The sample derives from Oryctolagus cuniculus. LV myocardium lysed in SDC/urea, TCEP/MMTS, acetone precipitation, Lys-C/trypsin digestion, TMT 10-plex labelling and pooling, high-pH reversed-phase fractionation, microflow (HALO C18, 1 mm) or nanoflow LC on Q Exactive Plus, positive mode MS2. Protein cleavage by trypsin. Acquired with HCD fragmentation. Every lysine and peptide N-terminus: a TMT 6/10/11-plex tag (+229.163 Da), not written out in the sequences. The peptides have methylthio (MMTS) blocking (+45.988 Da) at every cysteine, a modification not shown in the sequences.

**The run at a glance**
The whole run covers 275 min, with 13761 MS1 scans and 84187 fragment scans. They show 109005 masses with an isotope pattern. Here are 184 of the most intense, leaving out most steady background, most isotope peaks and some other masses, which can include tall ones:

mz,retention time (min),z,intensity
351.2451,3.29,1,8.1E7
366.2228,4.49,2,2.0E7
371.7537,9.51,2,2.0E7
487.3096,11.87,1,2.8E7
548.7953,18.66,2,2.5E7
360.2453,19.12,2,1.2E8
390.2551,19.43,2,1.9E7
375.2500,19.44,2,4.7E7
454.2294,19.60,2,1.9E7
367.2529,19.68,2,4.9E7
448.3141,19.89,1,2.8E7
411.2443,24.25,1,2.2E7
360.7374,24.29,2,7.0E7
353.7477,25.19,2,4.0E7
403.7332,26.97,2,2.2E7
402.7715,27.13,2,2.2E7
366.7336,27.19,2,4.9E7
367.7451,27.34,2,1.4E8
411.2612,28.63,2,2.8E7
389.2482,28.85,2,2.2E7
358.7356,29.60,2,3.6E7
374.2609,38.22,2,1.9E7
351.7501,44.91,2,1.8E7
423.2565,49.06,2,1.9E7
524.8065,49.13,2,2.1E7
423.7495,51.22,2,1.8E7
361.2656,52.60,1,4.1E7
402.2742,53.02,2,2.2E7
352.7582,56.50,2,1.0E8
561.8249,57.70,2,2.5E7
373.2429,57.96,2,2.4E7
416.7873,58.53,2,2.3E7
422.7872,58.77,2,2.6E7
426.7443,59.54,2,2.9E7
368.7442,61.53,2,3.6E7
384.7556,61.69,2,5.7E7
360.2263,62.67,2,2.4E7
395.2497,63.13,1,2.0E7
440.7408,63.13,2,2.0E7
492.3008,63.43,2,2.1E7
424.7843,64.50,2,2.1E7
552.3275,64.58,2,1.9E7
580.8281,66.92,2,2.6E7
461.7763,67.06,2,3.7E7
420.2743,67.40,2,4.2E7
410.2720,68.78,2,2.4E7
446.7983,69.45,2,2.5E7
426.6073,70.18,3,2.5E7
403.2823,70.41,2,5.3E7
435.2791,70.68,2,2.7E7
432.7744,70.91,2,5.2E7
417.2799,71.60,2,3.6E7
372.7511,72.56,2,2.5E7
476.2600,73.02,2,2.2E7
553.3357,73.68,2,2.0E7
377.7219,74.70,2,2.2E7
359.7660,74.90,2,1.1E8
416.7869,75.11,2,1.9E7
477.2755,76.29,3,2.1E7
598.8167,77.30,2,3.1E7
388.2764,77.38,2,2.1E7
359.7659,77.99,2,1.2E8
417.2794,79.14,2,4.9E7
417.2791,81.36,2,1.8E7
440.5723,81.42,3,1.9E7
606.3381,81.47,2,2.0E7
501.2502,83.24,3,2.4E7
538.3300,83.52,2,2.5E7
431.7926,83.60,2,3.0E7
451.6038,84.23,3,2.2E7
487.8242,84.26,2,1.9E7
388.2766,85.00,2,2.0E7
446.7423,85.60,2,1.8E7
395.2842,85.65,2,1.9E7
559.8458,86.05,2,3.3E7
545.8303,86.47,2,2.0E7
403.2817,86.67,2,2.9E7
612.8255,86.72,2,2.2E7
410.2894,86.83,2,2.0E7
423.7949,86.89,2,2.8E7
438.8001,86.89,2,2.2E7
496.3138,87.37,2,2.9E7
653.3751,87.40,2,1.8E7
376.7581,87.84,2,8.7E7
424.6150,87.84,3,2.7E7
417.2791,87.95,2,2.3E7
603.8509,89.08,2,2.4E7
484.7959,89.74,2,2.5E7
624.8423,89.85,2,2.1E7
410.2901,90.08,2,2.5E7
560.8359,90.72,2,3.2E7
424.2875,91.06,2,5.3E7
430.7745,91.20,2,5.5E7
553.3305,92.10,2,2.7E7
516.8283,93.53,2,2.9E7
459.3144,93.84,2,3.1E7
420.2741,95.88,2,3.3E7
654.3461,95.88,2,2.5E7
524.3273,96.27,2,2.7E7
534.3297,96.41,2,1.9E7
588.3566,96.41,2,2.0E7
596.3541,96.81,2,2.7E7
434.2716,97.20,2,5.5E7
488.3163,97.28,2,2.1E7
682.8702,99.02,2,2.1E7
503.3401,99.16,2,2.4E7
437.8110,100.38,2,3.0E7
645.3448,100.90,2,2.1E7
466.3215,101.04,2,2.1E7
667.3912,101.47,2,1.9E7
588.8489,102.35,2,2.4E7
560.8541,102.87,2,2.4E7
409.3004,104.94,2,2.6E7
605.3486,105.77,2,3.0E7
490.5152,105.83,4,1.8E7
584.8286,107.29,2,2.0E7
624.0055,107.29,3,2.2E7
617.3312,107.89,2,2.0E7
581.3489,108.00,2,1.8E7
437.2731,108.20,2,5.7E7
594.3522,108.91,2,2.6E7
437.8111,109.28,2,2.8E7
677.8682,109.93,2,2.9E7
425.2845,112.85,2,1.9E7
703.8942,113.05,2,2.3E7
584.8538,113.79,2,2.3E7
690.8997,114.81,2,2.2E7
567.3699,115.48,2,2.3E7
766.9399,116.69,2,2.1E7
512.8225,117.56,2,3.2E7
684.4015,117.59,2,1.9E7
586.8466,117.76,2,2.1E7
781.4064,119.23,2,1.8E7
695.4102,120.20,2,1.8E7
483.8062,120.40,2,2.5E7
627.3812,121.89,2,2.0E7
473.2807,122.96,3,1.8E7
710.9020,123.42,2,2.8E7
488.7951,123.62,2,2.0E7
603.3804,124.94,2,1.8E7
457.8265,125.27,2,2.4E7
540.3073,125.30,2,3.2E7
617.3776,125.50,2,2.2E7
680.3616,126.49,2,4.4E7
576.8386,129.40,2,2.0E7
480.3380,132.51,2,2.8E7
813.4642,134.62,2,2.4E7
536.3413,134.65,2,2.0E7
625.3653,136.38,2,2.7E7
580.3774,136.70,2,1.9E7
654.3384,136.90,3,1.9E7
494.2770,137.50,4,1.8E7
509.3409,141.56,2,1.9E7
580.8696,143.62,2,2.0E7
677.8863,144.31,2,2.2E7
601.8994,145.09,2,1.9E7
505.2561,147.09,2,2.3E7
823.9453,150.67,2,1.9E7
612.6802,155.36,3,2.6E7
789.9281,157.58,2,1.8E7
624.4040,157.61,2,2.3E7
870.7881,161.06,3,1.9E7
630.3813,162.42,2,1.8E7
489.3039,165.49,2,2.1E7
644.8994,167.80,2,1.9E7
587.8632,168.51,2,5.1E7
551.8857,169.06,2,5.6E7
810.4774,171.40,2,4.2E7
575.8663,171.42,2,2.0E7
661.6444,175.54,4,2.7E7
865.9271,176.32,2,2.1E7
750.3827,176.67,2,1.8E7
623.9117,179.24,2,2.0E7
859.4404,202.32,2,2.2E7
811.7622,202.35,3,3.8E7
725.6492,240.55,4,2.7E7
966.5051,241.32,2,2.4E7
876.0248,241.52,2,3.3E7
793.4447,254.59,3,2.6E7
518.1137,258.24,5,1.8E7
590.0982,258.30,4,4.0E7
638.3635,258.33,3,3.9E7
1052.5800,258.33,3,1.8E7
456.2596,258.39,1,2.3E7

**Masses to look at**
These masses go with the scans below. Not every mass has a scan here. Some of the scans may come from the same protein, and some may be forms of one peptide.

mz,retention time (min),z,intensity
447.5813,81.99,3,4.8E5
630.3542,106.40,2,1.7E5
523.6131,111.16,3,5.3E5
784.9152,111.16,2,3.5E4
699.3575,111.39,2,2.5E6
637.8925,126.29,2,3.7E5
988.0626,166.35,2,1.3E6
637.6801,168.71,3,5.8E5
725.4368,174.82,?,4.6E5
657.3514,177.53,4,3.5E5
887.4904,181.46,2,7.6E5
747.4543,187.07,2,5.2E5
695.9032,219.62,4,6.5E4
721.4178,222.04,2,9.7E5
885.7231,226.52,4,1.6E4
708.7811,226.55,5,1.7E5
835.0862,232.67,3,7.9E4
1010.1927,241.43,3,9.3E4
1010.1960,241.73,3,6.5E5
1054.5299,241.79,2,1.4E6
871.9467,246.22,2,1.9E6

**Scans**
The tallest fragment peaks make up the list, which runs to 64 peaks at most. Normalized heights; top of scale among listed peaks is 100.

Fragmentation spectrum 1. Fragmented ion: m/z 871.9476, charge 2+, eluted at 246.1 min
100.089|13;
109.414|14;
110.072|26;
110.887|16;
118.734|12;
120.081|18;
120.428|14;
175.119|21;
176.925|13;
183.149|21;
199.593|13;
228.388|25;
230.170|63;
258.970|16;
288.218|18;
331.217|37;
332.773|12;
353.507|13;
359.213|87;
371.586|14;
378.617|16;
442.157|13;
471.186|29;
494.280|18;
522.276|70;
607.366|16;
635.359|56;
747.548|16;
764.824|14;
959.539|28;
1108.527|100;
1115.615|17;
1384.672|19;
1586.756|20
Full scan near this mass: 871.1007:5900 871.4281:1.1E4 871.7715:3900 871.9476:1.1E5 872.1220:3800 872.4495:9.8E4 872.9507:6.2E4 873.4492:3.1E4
Peak labels: 120.08: immonium F; 175.12: y1; 230.17: intact tag; 331.22: a1; 359.21: b1; 471.19: y3; 494.28: a2; 522.28: b2; 607.37: a3; 635.36: b3; 959.54: b7; 1108.53: y10; 1384.67: y12
Interpretation: EYLPIGGLAEFCR
Assignment confidence: firm

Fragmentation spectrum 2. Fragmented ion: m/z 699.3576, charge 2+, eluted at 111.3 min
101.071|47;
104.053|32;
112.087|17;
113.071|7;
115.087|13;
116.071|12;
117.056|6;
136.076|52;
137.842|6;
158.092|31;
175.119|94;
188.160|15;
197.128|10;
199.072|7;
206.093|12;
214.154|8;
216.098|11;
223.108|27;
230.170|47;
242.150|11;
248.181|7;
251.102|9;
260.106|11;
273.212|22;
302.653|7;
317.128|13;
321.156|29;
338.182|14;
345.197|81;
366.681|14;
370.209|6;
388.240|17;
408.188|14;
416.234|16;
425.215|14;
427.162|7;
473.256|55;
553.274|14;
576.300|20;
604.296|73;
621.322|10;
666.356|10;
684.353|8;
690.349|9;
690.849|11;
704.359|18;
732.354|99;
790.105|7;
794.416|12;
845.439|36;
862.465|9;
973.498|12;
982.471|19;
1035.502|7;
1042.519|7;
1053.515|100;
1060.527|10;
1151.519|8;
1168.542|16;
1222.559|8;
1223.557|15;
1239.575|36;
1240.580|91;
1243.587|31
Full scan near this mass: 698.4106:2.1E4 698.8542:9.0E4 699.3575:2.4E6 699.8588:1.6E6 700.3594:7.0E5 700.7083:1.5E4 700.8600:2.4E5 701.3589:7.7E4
Peak labels: 101.07: immonium Q; 104.05: immonium M; 112.09: immonium R-NH3; 136.08: immonium Y; 158.09: y1-NH3; 175.12: y1; 214.15: internal QL-CO; 216.10: internal QS; 223.11: internal SY-CO; 230.17: intact tag; 242.15: internal QL; 251.10: internal SY; 260.11: internal MQ; 317.13: internal GMQ; 321.16: y2-NH3; 338.18: y2; 345.20: b1; 370.21: internal QLQ; 388.24: a2; 408.19: y3-NH3; 416.23: b2; 425.22: y3; 473.26: b3; 553.27: y4; 576.30: a4; 604.30: b4; 666.36: y5; 690.35: p-H2O 2+; 690.85: p-NH3 2+; 704.36: a5; 732.35: b5; 794.42: y6; 845.44: b6; 973.50: b7; 982.47: y8; 1035.50: y9-H2O; 1042.52: b8-H2O; 1053.52: y9; 1060.53: b8
Interpretation: DAGMQLQSYR
Assignment confidence: firm

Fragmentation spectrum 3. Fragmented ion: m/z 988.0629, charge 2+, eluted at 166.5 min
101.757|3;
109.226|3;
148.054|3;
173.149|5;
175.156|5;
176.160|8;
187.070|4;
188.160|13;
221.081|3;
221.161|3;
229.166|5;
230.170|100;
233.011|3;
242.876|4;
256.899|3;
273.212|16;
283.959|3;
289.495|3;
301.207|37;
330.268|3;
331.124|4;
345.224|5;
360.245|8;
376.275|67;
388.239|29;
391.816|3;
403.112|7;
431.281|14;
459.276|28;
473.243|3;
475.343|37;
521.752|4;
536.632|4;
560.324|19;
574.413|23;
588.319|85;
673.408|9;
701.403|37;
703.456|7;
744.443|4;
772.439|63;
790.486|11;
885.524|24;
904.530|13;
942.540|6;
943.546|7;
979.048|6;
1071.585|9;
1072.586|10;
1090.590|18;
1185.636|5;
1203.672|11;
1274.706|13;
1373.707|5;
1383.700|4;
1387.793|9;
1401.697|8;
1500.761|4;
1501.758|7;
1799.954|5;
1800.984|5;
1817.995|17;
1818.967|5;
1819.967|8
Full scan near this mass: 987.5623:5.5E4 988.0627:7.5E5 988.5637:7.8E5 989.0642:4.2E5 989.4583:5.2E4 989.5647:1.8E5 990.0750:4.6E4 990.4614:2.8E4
Peak labels: 187.07: internal GE; 230.17: intact tag; 273.21: a1; 301.21: b1; 331.12: internal ENS; 360.25: a2; 376.28: y1; 388.24: b2; 431.28: a3; 459.28: b3; 475.34: y2; 560.32: a4; 574.41: y3; 588.32: b4; 673.41: a5; 701.40: b5; 703.46: y4; 744.44: a6; 772.44: b6; 790.49: y5; 885.52: b7; 904.53: y6; 942.54: b8; 943.55: b8 iso1; 979.05: p-H2O 2+; 1071.59: b9; 1072.59: y8-H2O; 1090.59: y8; 1185.64: b10; 1203.67: y9; 1274.71: y10; 1373.71: a12; 1383.70: b12-H2O; 1387.79: y11; 1401.70: b12; 1500.76: b13
Interpretation: ASAELALGENSEVVK
Assignment confidence: firm

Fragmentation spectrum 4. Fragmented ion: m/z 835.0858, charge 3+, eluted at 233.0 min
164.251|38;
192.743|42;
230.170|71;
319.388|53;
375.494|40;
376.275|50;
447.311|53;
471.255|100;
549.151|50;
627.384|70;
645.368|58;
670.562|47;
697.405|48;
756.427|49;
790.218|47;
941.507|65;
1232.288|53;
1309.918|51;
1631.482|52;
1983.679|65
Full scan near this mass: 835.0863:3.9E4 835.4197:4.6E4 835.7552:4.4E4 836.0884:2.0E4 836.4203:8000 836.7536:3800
Peak labels: 230.17: intact tag; 376.28: y1; 447.31: y2; 471.26: b6 2+; 627.38: b3; 697.41: y4; 756.43: b4; 941.51: b6
Interpretation: HFIEQGINVCLCQSYAK
Assignment confidence: good

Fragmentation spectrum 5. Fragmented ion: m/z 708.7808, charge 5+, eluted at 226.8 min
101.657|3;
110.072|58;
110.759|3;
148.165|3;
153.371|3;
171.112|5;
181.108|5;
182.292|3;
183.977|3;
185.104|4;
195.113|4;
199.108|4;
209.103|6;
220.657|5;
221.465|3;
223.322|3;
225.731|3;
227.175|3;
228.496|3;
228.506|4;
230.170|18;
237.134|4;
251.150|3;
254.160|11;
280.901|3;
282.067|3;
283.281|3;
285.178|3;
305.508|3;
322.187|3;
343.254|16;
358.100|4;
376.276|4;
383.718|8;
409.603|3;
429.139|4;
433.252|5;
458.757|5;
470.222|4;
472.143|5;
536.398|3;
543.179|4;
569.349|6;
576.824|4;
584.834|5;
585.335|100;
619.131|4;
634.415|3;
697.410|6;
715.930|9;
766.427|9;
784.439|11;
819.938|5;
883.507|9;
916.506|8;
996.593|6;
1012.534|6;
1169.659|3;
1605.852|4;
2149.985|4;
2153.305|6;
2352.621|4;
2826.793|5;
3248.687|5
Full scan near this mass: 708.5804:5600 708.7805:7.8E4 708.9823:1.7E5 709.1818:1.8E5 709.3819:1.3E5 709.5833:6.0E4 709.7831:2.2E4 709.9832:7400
Peak labels: 110.07: immonium H; 171.11: internal PT-CO; 181.11: internal HA-CO; 199.11: internal PT; 209.10: internal HA; 227.18: internal LL; 230.17: intact tag; 251.15: internal LH; 254.16: internal PR; 322.19: internal LHA; 343.25: b1; 358.10: internal HAC; 376.28: y1; 429.14: internal HACA; 458.76: y5 2+; 470.22: internal PTGVD; 472.14: internal CAHN; 569.35: b3; 576.82: y7-NH3 2+; 585.34: y7 2+; 697.41: b4; 715.93: b11 2+; 766.43: b5-H2O; 784.44: b5; 819.94: y12 2+; 883.51: b6; 916.51: y5; 996.59: b7; 1169.66: y7
Interpretation: IPEQSVLLLHACAHNPTGVDPRPEQWK
Assignment confidence: good

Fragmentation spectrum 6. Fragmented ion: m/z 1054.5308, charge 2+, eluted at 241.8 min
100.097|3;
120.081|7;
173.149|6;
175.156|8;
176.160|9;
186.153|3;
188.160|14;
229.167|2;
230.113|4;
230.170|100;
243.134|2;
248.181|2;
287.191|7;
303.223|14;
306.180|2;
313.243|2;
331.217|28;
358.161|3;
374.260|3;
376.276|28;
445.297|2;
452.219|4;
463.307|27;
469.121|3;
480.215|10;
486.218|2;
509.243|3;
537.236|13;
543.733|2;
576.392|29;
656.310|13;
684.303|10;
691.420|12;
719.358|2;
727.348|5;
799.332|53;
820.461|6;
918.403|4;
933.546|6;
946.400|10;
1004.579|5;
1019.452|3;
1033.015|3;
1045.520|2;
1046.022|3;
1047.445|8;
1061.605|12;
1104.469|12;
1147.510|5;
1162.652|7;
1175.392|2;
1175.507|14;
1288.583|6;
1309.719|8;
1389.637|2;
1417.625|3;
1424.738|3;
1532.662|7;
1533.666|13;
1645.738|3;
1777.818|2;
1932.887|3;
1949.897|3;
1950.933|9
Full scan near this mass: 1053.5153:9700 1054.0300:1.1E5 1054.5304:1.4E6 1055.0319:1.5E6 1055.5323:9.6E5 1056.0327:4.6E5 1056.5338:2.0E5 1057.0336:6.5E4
Peak labels: 120.08: immonium F; 230.11: internal TGA; 230.17: intact tag; 243.13: internal LE; 303.22: a1; 331.22: b1; 358.16: internal LED; 376.28: y1; 445.30: y2-H2O; 452.22: a2; 463.31: y2; 469.12: internal CGFD; 480.22: b2; 509.24: a3; 537.24: b3; 576.39: y3; 656.31: a4; 684.30: b4; 691.42: y4; 799.33: b5; 820.46: y5; 918.40: a6; 933.55: y6; 946.40: b6; 1004.58: y7; 1019.45: a7; 1045.52: p-H2O 2+; 1046.02: p-NH3 2+; 1047.45: b7; 1061.61: y8; 1104.47: b8; 1147.51: a9; 1162.65: y9; 1175.51: b9; 1288.58: b10; 1309.72: y10; 1389.64: a11; 1417.63: b11; 1424.74: y11; 1532.66: b12; 1533.67: b12 iso1; 1645.74: b13; 1777.82: y14
Interpretation: TCGFDFTGALEDISK
Assignment confidence: firm

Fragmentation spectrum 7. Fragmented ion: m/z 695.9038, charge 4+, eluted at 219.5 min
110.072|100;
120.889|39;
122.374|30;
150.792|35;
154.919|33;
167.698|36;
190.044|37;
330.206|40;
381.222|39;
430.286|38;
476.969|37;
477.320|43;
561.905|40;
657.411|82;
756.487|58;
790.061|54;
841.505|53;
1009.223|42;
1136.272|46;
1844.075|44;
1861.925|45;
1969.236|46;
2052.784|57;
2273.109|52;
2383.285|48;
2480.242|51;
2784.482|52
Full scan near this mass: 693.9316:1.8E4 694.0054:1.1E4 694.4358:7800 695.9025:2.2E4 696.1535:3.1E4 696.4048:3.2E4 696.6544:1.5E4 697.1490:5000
Peak labels: 110.07: immonium H; 430.29: b2; 477.32: y2; 657.41: b5; 756.49: b6; 841.51: y5
Interpretation: ISVAGVTSGNVGYLAHAIHQVTK
Assignment confidence: tentative

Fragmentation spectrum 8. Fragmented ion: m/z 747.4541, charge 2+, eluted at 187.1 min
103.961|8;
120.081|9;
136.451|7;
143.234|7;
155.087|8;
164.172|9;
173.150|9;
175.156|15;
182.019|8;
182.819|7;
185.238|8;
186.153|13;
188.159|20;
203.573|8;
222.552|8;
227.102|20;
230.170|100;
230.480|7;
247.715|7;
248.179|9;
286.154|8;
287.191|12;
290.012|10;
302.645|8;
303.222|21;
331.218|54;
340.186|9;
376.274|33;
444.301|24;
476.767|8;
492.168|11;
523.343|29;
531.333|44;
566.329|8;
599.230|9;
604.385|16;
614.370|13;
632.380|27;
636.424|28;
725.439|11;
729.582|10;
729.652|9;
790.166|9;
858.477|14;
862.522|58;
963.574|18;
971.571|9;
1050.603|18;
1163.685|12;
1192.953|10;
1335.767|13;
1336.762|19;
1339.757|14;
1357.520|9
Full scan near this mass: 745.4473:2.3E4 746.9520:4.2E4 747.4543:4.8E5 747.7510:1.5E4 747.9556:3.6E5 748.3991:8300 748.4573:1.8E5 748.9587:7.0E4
Peak labels: 230.17: intact tag; 303.22: a1; 331.22: b1; 376.27: y1; 444.30: b2; 531.33: b3; 963.57: y5; 1050.60: y6; 1163.69: y7
Interpretation: TLSRM(+15.99)QRK
Assignment confidence: speculative

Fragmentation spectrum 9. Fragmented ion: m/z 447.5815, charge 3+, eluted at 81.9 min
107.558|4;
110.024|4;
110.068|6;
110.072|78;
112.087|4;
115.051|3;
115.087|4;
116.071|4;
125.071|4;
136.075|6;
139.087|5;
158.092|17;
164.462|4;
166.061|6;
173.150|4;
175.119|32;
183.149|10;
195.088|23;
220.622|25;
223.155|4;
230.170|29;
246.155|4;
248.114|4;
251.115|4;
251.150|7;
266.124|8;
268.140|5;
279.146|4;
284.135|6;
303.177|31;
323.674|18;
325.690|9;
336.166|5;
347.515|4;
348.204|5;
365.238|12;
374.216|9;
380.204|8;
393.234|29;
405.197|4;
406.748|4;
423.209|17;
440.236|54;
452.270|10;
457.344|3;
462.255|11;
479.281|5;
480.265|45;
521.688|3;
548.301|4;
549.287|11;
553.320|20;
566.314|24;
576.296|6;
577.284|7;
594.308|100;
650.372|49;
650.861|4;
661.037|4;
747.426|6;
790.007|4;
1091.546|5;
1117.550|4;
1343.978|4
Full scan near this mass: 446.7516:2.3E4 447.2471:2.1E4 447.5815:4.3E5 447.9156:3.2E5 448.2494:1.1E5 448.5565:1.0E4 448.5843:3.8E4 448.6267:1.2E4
Peak labels: 110.07: immonium H; 112.09: immonium R-NH3; 136.08: immonium Y; 158.09: y1-NH3; 175.12: y1; 195.09: internal HG; 220.62: y4 2+; 223.16: internal IH-CO; 230.17: intact tag; 246.16: y2; 251.15: internal IH; 266.12: internal HGA; 303.18: y3; 325.69: y6 2+; 348.20: internal PIH; 365.24: a1; 374.22: y7 2+; 393.23: b1; 423.21: y4-NH3; 440.24: y4; 452.27: a2; 462.26: b2-H2O; 480.27: b2; 553.32: y5; 566.31: a3; 576.30: b3-H2O; 577.28: b3-NH3; 594.31: b3; 650.37: y6; 747.43: y7
Interpretation: YSNPPIHGAR
Assignment confidence: firm

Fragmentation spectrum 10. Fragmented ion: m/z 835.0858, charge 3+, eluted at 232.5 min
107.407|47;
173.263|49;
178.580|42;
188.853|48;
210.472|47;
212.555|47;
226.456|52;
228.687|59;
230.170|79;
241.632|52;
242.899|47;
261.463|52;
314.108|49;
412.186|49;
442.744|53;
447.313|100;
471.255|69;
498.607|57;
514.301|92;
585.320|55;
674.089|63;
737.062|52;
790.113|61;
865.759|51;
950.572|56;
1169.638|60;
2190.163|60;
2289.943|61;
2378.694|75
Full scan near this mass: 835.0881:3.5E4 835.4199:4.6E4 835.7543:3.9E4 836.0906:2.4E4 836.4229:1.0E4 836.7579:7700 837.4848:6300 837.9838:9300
Peak labels: 230.17: intact tag; 442.74: b5 2+; 447.31: y2; 471.26: b6 2+; 514.30: b2
Interpretation: HFIEQGINVCLCQSYAK
Assignment confidence: good

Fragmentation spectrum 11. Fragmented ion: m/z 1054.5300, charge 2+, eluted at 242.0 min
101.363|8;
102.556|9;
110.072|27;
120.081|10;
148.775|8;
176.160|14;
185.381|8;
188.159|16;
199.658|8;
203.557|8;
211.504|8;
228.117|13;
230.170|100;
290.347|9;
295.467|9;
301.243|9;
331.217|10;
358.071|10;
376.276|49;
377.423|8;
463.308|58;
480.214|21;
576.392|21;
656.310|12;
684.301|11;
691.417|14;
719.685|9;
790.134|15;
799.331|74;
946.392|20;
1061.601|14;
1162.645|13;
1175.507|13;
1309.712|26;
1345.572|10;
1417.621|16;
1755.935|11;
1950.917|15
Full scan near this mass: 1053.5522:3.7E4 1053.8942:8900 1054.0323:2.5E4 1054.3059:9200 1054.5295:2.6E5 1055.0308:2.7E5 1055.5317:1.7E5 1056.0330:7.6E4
Same precursor as scan 6 and at about the same time. Recurring here: that scan's b11, y1, y2, y3, y4, y8, y9 and y10.
Peak labels: 120.08: immonium F; 230.17: intact tag; 331.22: b1; 376.28: y1; 463.31: y2; 480.21: b2; 576.39: y3; 656.31: a4; 684.30: b4; 691.42: y4; 799.33: b5; 946.39: b6; 1061.60: y8; 1162.65: y9; 1175.51: b9; 1309.71: y10; 1417.62: b11
Interpretation: TCGFDFTGALEDISK
Assignment confidence: firm

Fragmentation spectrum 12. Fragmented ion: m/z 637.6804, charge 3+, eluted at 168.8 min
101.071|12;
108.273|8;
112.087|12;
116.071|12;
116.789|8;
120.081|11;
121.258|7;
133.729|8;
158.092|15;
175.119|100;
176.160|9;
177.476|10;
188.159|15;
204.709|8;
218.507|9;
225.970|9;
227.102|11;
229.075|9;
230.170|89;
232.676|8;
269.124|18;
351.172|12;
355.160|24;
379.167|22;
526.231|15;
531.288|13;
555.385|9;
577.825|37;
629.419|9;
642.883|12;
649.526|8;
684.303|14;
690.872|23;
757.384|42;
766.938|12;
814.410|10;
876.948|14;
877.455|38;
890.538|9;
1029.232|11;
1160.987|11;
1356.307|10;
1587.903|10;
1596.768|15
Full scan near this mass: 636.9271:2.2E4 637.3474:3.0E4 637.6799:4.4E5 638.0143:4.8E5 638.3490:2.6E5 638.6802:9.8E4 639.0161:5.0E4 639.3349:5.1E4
Peak labels: 101.07: immonium Q; 112.09: immonium R-NH3; 120.08: immonium F; 158.09: y1-NH3; 175.12: y1; 227.10: internal PE; 230.17: intact tag; 351.17: a1; 355.16: internal PEQ; 379.17: b1; 526.23: b2; 531.29: y4; 577.83: b6 2+; 629.42: internal TGLK; 642.88: y9 2+; 684.30: b4; 690.87: b8 2+; 757.38: y6; 766.94: y11 2+
Interpretation: CFTGLKPEQVER
Assignment confidence: firm

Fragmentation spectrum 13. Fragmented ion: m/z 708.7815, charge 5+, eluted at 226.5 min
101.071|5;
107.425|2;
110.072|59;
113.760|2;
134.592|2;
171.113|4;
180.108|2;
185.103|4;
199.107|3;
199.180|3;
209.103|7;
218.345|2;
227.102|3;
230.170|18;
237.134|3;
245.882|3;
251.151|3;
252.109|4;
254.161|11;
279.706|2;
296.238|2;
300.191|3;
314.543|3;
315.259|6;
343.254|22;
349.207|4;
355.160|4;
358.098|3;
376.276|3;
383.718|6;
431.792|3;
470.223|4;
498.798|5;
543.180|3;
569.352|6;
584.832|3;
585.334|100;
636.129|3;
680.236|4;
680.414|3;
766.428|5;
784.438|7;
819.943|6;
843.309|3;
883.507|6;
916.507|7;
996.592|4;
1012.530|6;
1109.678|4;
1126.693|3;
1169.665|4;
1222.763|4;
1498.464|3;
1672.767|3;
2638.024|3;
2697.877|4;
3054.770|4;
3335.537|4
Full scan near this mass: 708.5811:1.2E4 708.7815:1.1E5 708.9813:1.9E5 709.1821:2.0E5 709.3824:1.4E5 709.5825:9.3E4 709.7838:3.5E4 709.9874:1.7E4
The same precursor as scan 5 and at about the same time. The peaks in common include that scan's b5, b6, b7, y1, y5, y7, y7 2+ and y12 2+.
Peak labels: 101.07: immonium Q; 110.07: immonium H; 171.11: internal PT-CO; 199.11: internal PT; 209.10: internal HA; 227.10: internal PE; 230.17: intact tag; 251.15: internal LH; 252.11: internal HN; 254.16: internal PR; 300.19: internal SVL; 315.26: a1; 343.25: b1; 355.16: internal PEQ; 358.10: internal HAC; 376.28: y1; 470.22: internal PTGVD; 569.35: b3; 585.33: y7 2+; 680.41: b10 2+; 766.43: b5-H2O; 784.44: b5; 819.94: y12 2+; 883.51: b6; 916.51: y5; 996.59: b7; 1109.68: b8; 1169.67: y7; 1222.76: b9
Interpretation: IPEQSVLLLHACAHNPTGVDPRPEQWK
Assignment confidence: good

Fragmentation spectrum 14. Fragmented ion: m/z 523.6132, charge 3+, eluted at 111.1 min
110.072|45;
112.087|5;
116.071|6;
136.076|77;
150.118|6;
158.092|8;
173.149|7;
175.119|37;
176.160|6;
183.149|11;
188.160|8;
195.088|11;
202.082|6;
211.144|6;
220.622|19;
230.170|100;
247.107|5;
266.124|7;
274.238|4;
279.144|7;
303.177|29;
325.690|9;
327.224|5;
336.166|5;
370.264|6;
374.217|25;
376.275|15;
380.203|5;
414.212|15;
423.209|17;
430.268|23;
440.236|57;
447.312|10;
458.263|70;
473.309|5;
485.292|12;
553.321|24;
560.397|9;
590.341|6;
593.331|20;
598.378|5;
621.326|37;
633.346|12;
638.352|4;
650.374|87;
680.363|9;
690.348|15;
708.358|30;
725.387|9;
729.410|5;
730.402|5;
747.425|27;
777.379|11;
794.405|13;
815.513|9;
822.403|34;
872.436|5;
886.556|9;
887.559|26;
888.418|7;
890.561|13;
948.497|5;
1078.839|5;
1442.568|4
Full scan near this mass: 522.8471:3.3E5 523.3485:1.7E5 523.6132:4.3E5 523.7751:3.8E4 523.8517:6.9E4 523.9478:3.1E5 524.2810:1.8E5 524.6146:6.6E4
Against scan 9, the neutral mass is about 228.10 Da heavier. Shared peaks include scan 9's y3, y4, y4 2+, y5, y6, y6 2+, y7 and y7 2+. Moved by the same mass: that scan's b1 to 621.33 (b3 here), b2 to 708.36 (b4 here), b3 to 822.40 (b5 here).
Peak labels: 110.07: immonium H; 112.09: immonium R-NH3; 136.08: immonium Y; 158.09: y1-NH3; 175.12: y1; 183.15: internal PI-CO; 195.09: internal HG; 202.08: internal SN; 211.14: internal PI; 220.62: y4 2+; 230.17: intact tag; 266.12: internal HGA; 303.18: y3; 325.69: y6 2+; 327.22: b1; 374.22: y7 2+; 423.21: y4-NH3; 430.27: a2; 440.24: y4; 458.26: b2; 553.32: y5; 593.33: a3; 621.33: b3; 633.35: y6-NH3; 650.37: y6; 680.36: a4; 690.35: b4-H2O; 708.36: b4; 730.40: y7-NH3; 747.43: y7; 794.41: a5; 822.40: b5; 948.50: y9
Interpretation: PMYSNPPIHGAR
Assignment confidence: firm

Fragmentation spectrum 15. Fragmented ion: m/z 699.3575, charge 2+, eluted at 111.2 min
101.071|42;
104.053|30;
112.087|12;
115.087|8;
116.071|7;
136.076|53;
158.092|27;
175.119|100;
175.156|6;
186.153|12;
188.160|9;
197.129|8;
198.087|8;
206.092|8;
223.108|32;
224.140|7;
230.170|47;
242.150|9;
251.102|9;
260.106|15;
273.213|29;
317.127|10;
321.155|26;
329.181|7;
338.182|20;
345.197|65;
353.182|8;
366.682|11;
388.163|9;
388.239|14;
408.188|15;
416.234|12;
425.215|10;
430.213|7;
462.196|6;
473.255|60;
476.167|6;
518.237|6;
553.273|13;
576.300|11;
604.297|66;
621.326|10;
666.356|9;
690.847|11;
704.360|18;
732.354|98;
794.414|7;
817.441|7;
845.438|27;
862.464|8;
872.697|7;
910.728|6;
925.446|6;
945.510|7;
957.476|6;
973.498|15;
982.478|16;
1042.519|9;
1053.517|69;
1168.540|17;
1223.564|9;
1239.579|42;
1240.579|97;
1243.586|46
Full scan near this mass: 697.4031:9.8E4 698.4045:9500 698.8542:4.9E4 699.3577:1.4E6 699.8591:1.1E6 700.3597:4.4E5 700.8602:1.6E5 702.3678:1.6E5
Same precursor as scan 2 and at about the same time. Shared peaks include that scan's y1, y2, y3, y4, y5, y6, y8 and y9.
Peak labels: 101.07: immonium Q; 104.05: immonium M; 112.09: immonium R-NH3; 136.08: immonium Y; 158.09: y1-NH3; 175.12: y1; 223.11: internal SY-CO; 230.17: intact tag; 242.15: internal QL; 251.10: internal SY; 260.11: internal MQ; 317.13: internal GMQ; 321.16: y2-NH3; 329.18: internal LQS; 338.18: y2; 345.20: b1; 388.16: internal AGMQ; 388.24: a2; 408.19: y3-NH3; 416.23: b2; 425.22: y3; 430.21: internal GMQL; 473.26: b3; 553.27: y4; 576.30: a4; 604.30: b4; 666.36: y5; 690.85: p-NH3 2+; 704.36: a5; 732.35: b5; 794.41: y6; 817.44: a6; 845.44: b6; 973.50: b7; 982.48: y8; 1042.52: b8-H2O; 1053.52: y9
Interpretation: DAGMQLQSYR
Assignment confidence: firm

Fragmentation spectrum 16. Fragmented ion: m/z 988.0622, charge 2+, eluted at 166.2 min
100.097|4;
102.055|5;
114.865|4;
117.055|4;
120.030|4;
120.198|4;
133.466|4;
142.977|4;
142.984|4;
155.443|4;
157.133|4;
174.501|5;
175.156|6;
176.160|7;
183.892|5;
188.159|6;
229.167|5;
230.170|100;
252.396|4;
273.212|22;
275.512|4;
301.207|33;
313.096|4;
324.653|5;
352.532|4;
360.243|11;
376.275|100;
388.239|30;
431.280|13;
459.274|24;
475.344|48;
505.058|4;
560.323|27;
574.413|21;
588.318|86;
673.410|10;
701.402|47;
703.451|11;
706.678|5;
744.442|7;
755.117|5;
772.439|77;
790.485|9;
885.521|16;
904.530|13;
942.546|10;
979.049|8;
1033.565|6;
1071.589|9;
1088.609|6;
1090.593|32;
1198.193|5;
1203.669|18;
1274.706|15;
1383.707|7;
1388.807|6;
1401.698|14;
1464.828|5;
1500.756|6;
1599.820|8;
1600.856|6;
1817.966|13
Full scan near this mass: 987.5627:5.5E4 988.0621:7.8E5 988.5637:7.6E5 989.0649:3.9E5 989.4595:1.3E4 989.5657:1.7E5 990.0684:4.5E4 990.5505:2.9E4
The same precursor as scan 3 and at about the same time. The peaks in common include scan 3's y2, y3, y4, y5, y6, y8, y9 and y10.
Peak labels: 102.06: immonium E; 230.17: intact tag; 273.21: a1; 301.21: b1; 360.24: a2; 376.28: y1; 388.24: b2; 431.28: a3; 459.27: b3; 475.34: y2; 560.32: a4; 574.41: y3; 588.32: b4; 673.41: a5; 701.40: b5; 703.45: y4; 744.44: a6; 772.44: b6; 790.49: y5; 885.52: b7; 904.53: y6; 942.55: b8; 979.05: p-H2O 2+; 1033.57: y7; 1071.59: b9; 1090.59: y8; 1203.67: y9; 1274.71: y10; 1383.71: b12-H2O; 1401.70: b12; 1500.76: b13; 1599.82: b14
Interpretation: ASAELALGENSEVVK
Assignment confidence: firm

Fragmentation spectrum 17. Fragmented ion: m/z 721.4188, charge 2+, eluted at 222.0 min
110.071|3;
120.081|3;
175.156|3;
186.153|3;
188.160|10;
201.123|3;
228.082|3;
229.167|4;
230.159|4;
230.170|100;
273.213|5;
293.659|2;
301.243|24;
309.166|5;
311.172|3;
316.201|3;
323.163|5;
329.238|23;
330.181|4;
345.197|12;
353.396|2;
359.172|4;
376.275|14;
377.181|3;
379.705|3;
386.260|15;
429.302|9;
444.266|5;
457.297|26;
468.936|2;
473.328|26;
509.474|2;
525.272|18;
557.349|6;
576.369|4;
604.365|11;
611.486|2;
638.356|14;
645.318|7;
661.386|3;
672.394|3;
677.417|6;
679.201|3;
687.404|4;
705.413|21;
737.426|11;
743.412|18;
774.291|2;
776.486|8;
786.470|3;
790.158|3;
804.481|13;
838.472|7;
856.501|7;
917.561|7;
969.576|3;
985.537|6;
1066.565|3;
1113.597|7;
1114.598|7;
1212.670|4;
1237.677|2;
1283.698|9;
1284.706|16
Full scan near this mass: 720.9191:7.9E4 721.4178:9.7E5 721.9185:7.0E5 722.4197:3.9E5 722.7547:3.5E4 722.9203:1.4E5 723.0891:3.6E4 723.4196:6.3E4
Peak labels: 120.08: immonium F; 201.12: internal TV; 230.17: intact tag; 301.24: a1; 329.24: b1; 376.28: y1; 377.18: internal GAFT; 386.26: b2; 429.30: a3; 457.30: b3; 525.27: y2; 576.37: a4; 604.37: b4; 638.36: y3; 677.42: a5; 687.40: b5-H2O; 705.41: b5; 737.43: y4; 776.49: a6; 786.47: b6-H2O; 804.48: b6; 838.47: y5; 917.56: b7; 985.54: y6; 1066.57: b8; 1113.60: y8; 1114.60: y8 iso1
Interpretation: VGAFTVICK
Assignment confidence: firm
Likely interfering peptide: DVLADLIPK (2+, m/z 721.46): 444.27: b2; 473.33: y2; 557.35: b3; 743.41: b5; 856.50: b6; 969.58: b7

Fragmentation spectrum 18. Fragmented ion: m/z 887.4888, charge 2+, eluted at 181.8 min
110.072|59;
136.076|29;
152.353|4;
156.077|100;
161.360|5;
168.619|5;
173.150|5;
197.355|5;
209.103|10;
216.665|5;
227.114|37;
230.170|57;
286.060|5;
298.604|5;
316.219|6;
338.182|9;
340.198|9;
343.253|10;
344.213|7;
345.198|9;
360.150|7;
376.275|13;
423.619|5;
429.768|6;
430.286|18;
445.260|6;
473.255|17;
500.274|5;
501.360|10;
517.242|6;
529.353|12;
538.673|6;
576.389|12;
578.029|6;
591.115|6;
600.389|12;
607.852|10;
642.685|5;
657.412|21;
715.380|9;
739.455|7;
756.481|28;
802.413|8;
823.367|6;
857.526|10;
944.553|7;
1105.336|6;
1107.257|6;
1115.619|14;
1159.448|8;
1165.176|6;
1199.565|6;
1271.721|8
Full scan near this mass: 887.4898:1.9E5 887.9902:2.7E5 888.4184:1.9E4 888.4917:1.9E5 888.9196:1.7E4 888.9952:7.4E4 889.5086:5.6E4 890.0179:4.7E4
Peak labels: 110.07: immonium H; 136.08: immonium Y; 156.08: y1; 209.10: y2-H2O; 227.11: y2; 230.17: intact tag; 340.20: y3; 343.25: b1; 360.15: internal TSGN; 430.29: b2; 501.36: a3; 529.35: b3; 600.39: b4; 657.41: b5; 756.48: b6; 857.53: b7; 944.55: b8; 1115.62: b10; 1271.72: b12
Interpretation: ISVAGVTSGNVGYLAH
Assignment confidence: firm

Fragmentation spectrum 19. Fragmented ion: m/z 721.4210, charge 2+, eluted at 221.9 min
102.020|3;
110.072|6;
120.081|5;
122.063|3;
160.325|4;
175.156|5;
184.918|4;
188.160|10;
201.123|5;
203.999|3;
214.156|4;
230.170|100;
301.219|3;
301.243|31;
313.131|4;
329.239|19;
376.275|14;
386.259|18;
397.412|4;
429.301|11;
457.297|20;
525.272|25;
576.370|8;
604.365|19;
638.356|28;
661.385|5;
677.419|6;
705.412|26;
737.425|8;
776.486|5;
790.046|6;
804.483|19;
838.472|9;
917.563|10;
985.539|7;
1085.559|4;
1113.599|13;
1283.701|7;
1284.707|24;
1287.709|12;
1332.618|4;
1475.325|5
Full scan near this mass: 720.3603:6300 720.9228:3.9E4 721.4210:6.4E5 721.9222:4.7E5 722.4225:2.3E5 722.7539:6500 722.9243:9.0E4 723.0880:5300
The same precursor as scan 17 and at about the same time. Recurring here: scan 17's b7, y1, y2, y3, y4, y5, y6 and y8.
Peak labels: 120.08: immonium F; 201.12: internal TV; 230.17: intact tag; 301.24: a1; 329.24: b1; 376.28: y1; 386.26: b2; 429.30: a3; 457.30: b3; 525.27: y2; 576.37: a4; 604.37: b4; 638.36: y3; 677.42: a5; 705.41: b5; 737.43: y4; 776.49: a6; 804.48: b6; 838.47: y5; 917.56: b7; 985.54: y6; 1113.60: y8
Interpretation: VGAFTVICK
Assignment confidence: firm

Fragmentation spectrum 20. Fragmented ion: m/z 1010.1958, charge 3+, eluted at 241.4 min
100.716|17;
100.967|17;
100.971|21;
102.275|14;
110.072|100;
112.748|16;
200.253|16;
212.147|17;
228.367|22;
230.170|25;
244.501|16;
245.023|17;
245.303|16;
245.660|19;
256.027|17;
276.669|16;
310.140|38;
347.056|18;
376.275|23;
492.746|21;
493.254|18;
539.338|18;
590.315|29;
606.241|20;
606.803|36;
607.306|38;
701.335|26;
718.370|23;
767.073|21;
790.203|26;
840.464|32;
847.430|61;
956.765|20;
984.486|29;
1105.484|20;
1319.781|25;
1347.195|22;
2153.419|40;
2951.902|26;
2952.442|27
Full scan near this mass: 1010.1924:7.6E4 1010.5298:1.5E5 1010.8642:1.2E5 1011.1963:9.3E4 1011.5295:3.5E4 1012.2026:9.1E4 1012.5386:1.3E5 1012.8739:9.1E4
Peak labels: 110.07: immonium H; 230.17: intact tag; 310.14: internal PPD; 376.28: y1; 492.75: b6 2+; 539.34: y2; 590.32: b3; 606.80: b8 2+; 607.31: b8 2+ iso1; 840.46: y5; 847.43: b5; 984.49: b6; 1319.78: y10
Interpretation: SSWWAHVEMGPPDPILGVTEAYK
Assignment confidence: good

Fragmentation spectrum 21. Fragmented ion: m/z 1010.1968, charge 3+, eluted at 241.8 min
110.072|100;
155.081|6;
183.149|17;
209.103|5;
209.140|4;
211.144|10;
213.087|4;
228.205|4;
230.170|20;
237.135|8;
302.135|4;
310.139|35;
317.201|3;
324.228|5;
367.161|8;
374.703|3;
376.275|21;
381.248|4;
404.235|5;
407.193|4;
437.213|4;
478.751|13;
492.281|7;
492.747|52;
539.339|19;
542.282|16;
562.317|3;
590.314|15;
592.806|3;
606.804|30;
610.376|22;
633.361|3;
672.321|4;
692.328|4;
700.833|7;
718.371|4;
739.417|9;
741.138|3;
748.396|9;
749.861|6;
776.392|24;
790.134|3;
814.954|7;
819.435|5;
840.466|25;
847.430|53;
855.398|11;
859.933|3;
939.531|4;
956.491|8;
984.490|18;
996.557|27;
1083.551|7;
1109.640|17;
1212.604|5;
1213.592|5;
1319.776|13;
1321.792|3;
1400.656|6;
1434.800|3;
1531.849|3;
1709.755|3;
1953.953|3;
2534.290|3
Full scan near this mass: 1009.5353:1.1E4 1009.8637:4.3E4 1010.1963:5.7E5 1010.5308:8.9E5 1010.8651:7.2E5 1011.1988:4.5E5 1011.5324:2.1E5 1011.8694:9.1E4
Same precursor as scan 20 and at about the same time. Shared peaks include that scan's b5, b6, b6 2+, b8 2+, y1, y2, y5 and y10.
Peak labels: 110.07: immonium H; 155.08: internal GP; 183.15: internal PI-CO; 209.10: internal AH; 209.14: internal HV-CO; 211.14: internal PI; 213.09: internal PD; 230.17: intact tag; 237.14: internal HV; 302.14: internal TEA; 310.14: internal PPD; 317.20: b1; 324.23: internal PIL; 367.16: internal GPPD; 376.28: y1; 381.25: internal PILG; 404.24: b2; 407.19: internal PPDP; 437.21: internal AHVE; 492.75: b6 2+; 539.34: y2; 542.28: b7 2+; 562.32: a3; 590.31: b3; 606.80: b8 2+; 610.38: y3; 633.36: internal PPDPIL; 672.32: b9 2+; 700.83: b10 2+; 739.42: y4; 748.40: a4; 776.39: b4; 814.95: y13 2+; 819.44: a5; 840.47: y5; 847.43: b5; 855.40: b13 2+; 939.53: y6; 956.49: a6; 984.49: b6; 996.56: y7; 1083.55: b7; 1109.64: y8; 1212.60: b8; 1319.78: y10; 1400.66: b10; 1434.80: y11; 1531.85: y12
Interpretation: SSWWAHVEMGPPDPILGVTEAYK
Assignment confidence: firm

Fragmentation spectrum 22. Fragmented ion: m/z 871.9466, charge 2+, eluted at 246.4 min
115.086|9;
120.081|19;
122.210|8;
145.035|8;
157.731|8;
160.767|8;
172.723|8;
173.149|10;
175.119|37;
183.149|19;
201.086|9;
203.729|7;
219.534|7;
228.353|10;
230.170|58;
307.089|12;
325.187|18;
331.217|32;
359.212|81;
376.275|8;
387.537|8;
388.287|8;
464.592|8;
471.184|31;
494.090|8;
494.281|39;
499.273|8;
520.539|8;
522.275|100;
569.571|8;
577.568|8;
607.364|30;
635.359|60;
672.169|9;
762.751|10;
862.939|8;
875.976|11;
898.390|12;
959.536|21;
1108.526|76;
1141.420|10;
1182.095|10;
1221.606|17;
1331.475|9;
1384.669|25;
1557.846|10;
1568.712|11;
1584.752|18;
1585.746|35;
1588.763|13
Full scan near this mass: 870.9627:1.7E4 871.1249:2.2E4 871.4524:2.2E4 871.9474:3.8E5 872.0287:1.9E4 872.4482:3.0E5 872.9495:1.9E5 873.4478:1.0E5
Same precursor as scan 1 and at about the same time. Shared peaks include scan 1's b1, b2, b3, b7, y1, y3, y10 and y12.
Peak labels: 120.08: immonium F; 175.12: y1; 201.09: internal AE; 230.17: intact tag; 307.09: y2-NH3; 325.19: internal PIGG; 331.22: a1; 359.21: b1; 471.18: y3; 494.28: a2; 522.28: b2; 607.36: a3; 635.36: b3; 862.94: p-H2O 2+; 898.39: y8; 959.54: b7; 1108.53: y10; 1221.61: y11; 1384.67: y12
Interpretation: EYLPIGGLAEFCR
Assignment confidence: firm

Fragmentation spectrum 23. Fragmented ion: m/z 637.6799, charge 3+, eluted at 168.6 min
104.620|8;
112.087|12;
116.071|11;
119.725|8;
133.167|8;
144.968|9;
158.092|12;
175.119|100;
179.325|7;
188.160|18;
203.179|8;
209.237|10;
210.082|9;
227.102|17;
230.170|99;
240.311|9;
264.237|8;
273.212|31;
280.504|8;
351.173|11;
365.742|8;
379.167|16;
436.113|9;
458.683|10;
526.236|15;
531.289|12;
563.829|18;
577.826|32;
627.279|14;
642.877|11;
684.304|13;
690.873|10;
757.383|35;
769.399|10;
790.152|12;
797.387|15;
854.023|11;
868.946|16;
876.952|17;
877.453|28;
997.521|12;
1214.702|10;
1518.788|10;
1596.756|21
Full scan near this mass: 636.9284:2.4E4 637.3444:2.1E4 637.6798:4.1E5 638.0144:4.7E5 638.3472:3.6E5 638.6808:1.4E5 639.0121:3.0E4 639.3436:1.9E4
The same precursor as scan 12 and at about the same time. The peaks in common include scan 12's b2, b4, b6 2+, b8 2+, y1, y4, y6 and y9 2+.
Peak labels: 112.09: immonium R-NH3; 158.09: y1-NH3; 175.12: y1; 227.10: internal PE; 230.17: intact tag; 351.17: a1; 379.17: b1; 526.24: b2; 531.29: y4; 577.83: b6 2+; 627.28: b3; 642.88: y9 2+; 684.30: b4; 690.87: b8 2+; 757.38: y6; 797.39: b5
Interpretation: CFTGLKPEQVER
Assignment confidence: firm

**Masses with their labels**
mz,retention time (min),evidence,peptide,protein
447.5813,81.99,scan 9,YSNPPIHGAR,GOT2
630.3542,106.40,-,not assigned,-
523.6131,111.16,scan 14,PMYSNPPIHGAR,GOT2
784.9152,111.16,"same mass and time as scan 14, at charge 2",PMYSNPPIHGAR,GOT2
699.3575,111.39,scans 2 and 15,DAGMQLQSYR,GOT2
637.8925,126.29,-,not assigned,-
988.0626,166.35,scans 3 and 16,ASAELALGENSEVVK,GOT2
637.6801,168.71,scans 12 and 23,CFTGLKPEQVER,GOT2
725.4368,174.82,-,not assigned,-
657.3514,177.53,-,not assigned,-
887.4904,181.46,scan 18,ISVAGVTSGNVGYLAH,GOT2
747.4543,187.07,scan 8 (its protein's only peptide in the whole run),TLSRM(+15.99)QRK (only a guess),"NOC3L, if the peptide is right (rests on one peptide)"
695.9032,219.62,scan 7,ISVAGVTSGNVGYLAHAIHQVTK (uncertain),"GOT2, if the peptide is right"
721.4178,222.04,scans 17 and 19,VGAFTVICK,GOT2
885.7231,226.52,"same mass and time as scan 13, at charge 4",IPEQSVLLLHACAHNPTGVDPRPEQWK,GOT2
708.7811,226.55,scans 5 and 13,IPEQSVLLLHACAHNPTGVDPRPEQWK,GOT2
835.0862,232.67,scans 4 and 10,HFIEQGINVCLCQSYAK,GOT2
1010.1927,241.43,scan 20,SSWWAHVEMGPPDPILGVTEAYK,GOT2
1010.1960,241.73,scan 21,SSWWAHVEMGPPDPILGVTEAYK,GOT2
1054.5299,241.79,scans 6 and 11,TCGFDFTGALEDISK,GOT2
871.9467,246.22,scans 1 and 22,EYLPIGGLAEFCR,GOT2

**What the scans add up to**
- Scans 1, 2, 3, 4, 5, 6, 9, 10, 11, 12, 13, 14, 15, 16, 17, 18, 19, 20, 21, 22 and 23: 12 peptides of Aspartate aminotransferase, mitochondrial (GOT2, P12345). These scans cover residues 30-52, 95-122, 171-180, 186-227, 263-279, 288-296, 314-325, 382-393 and 408-423 of its 430 residues. Scan 7 may belong here too.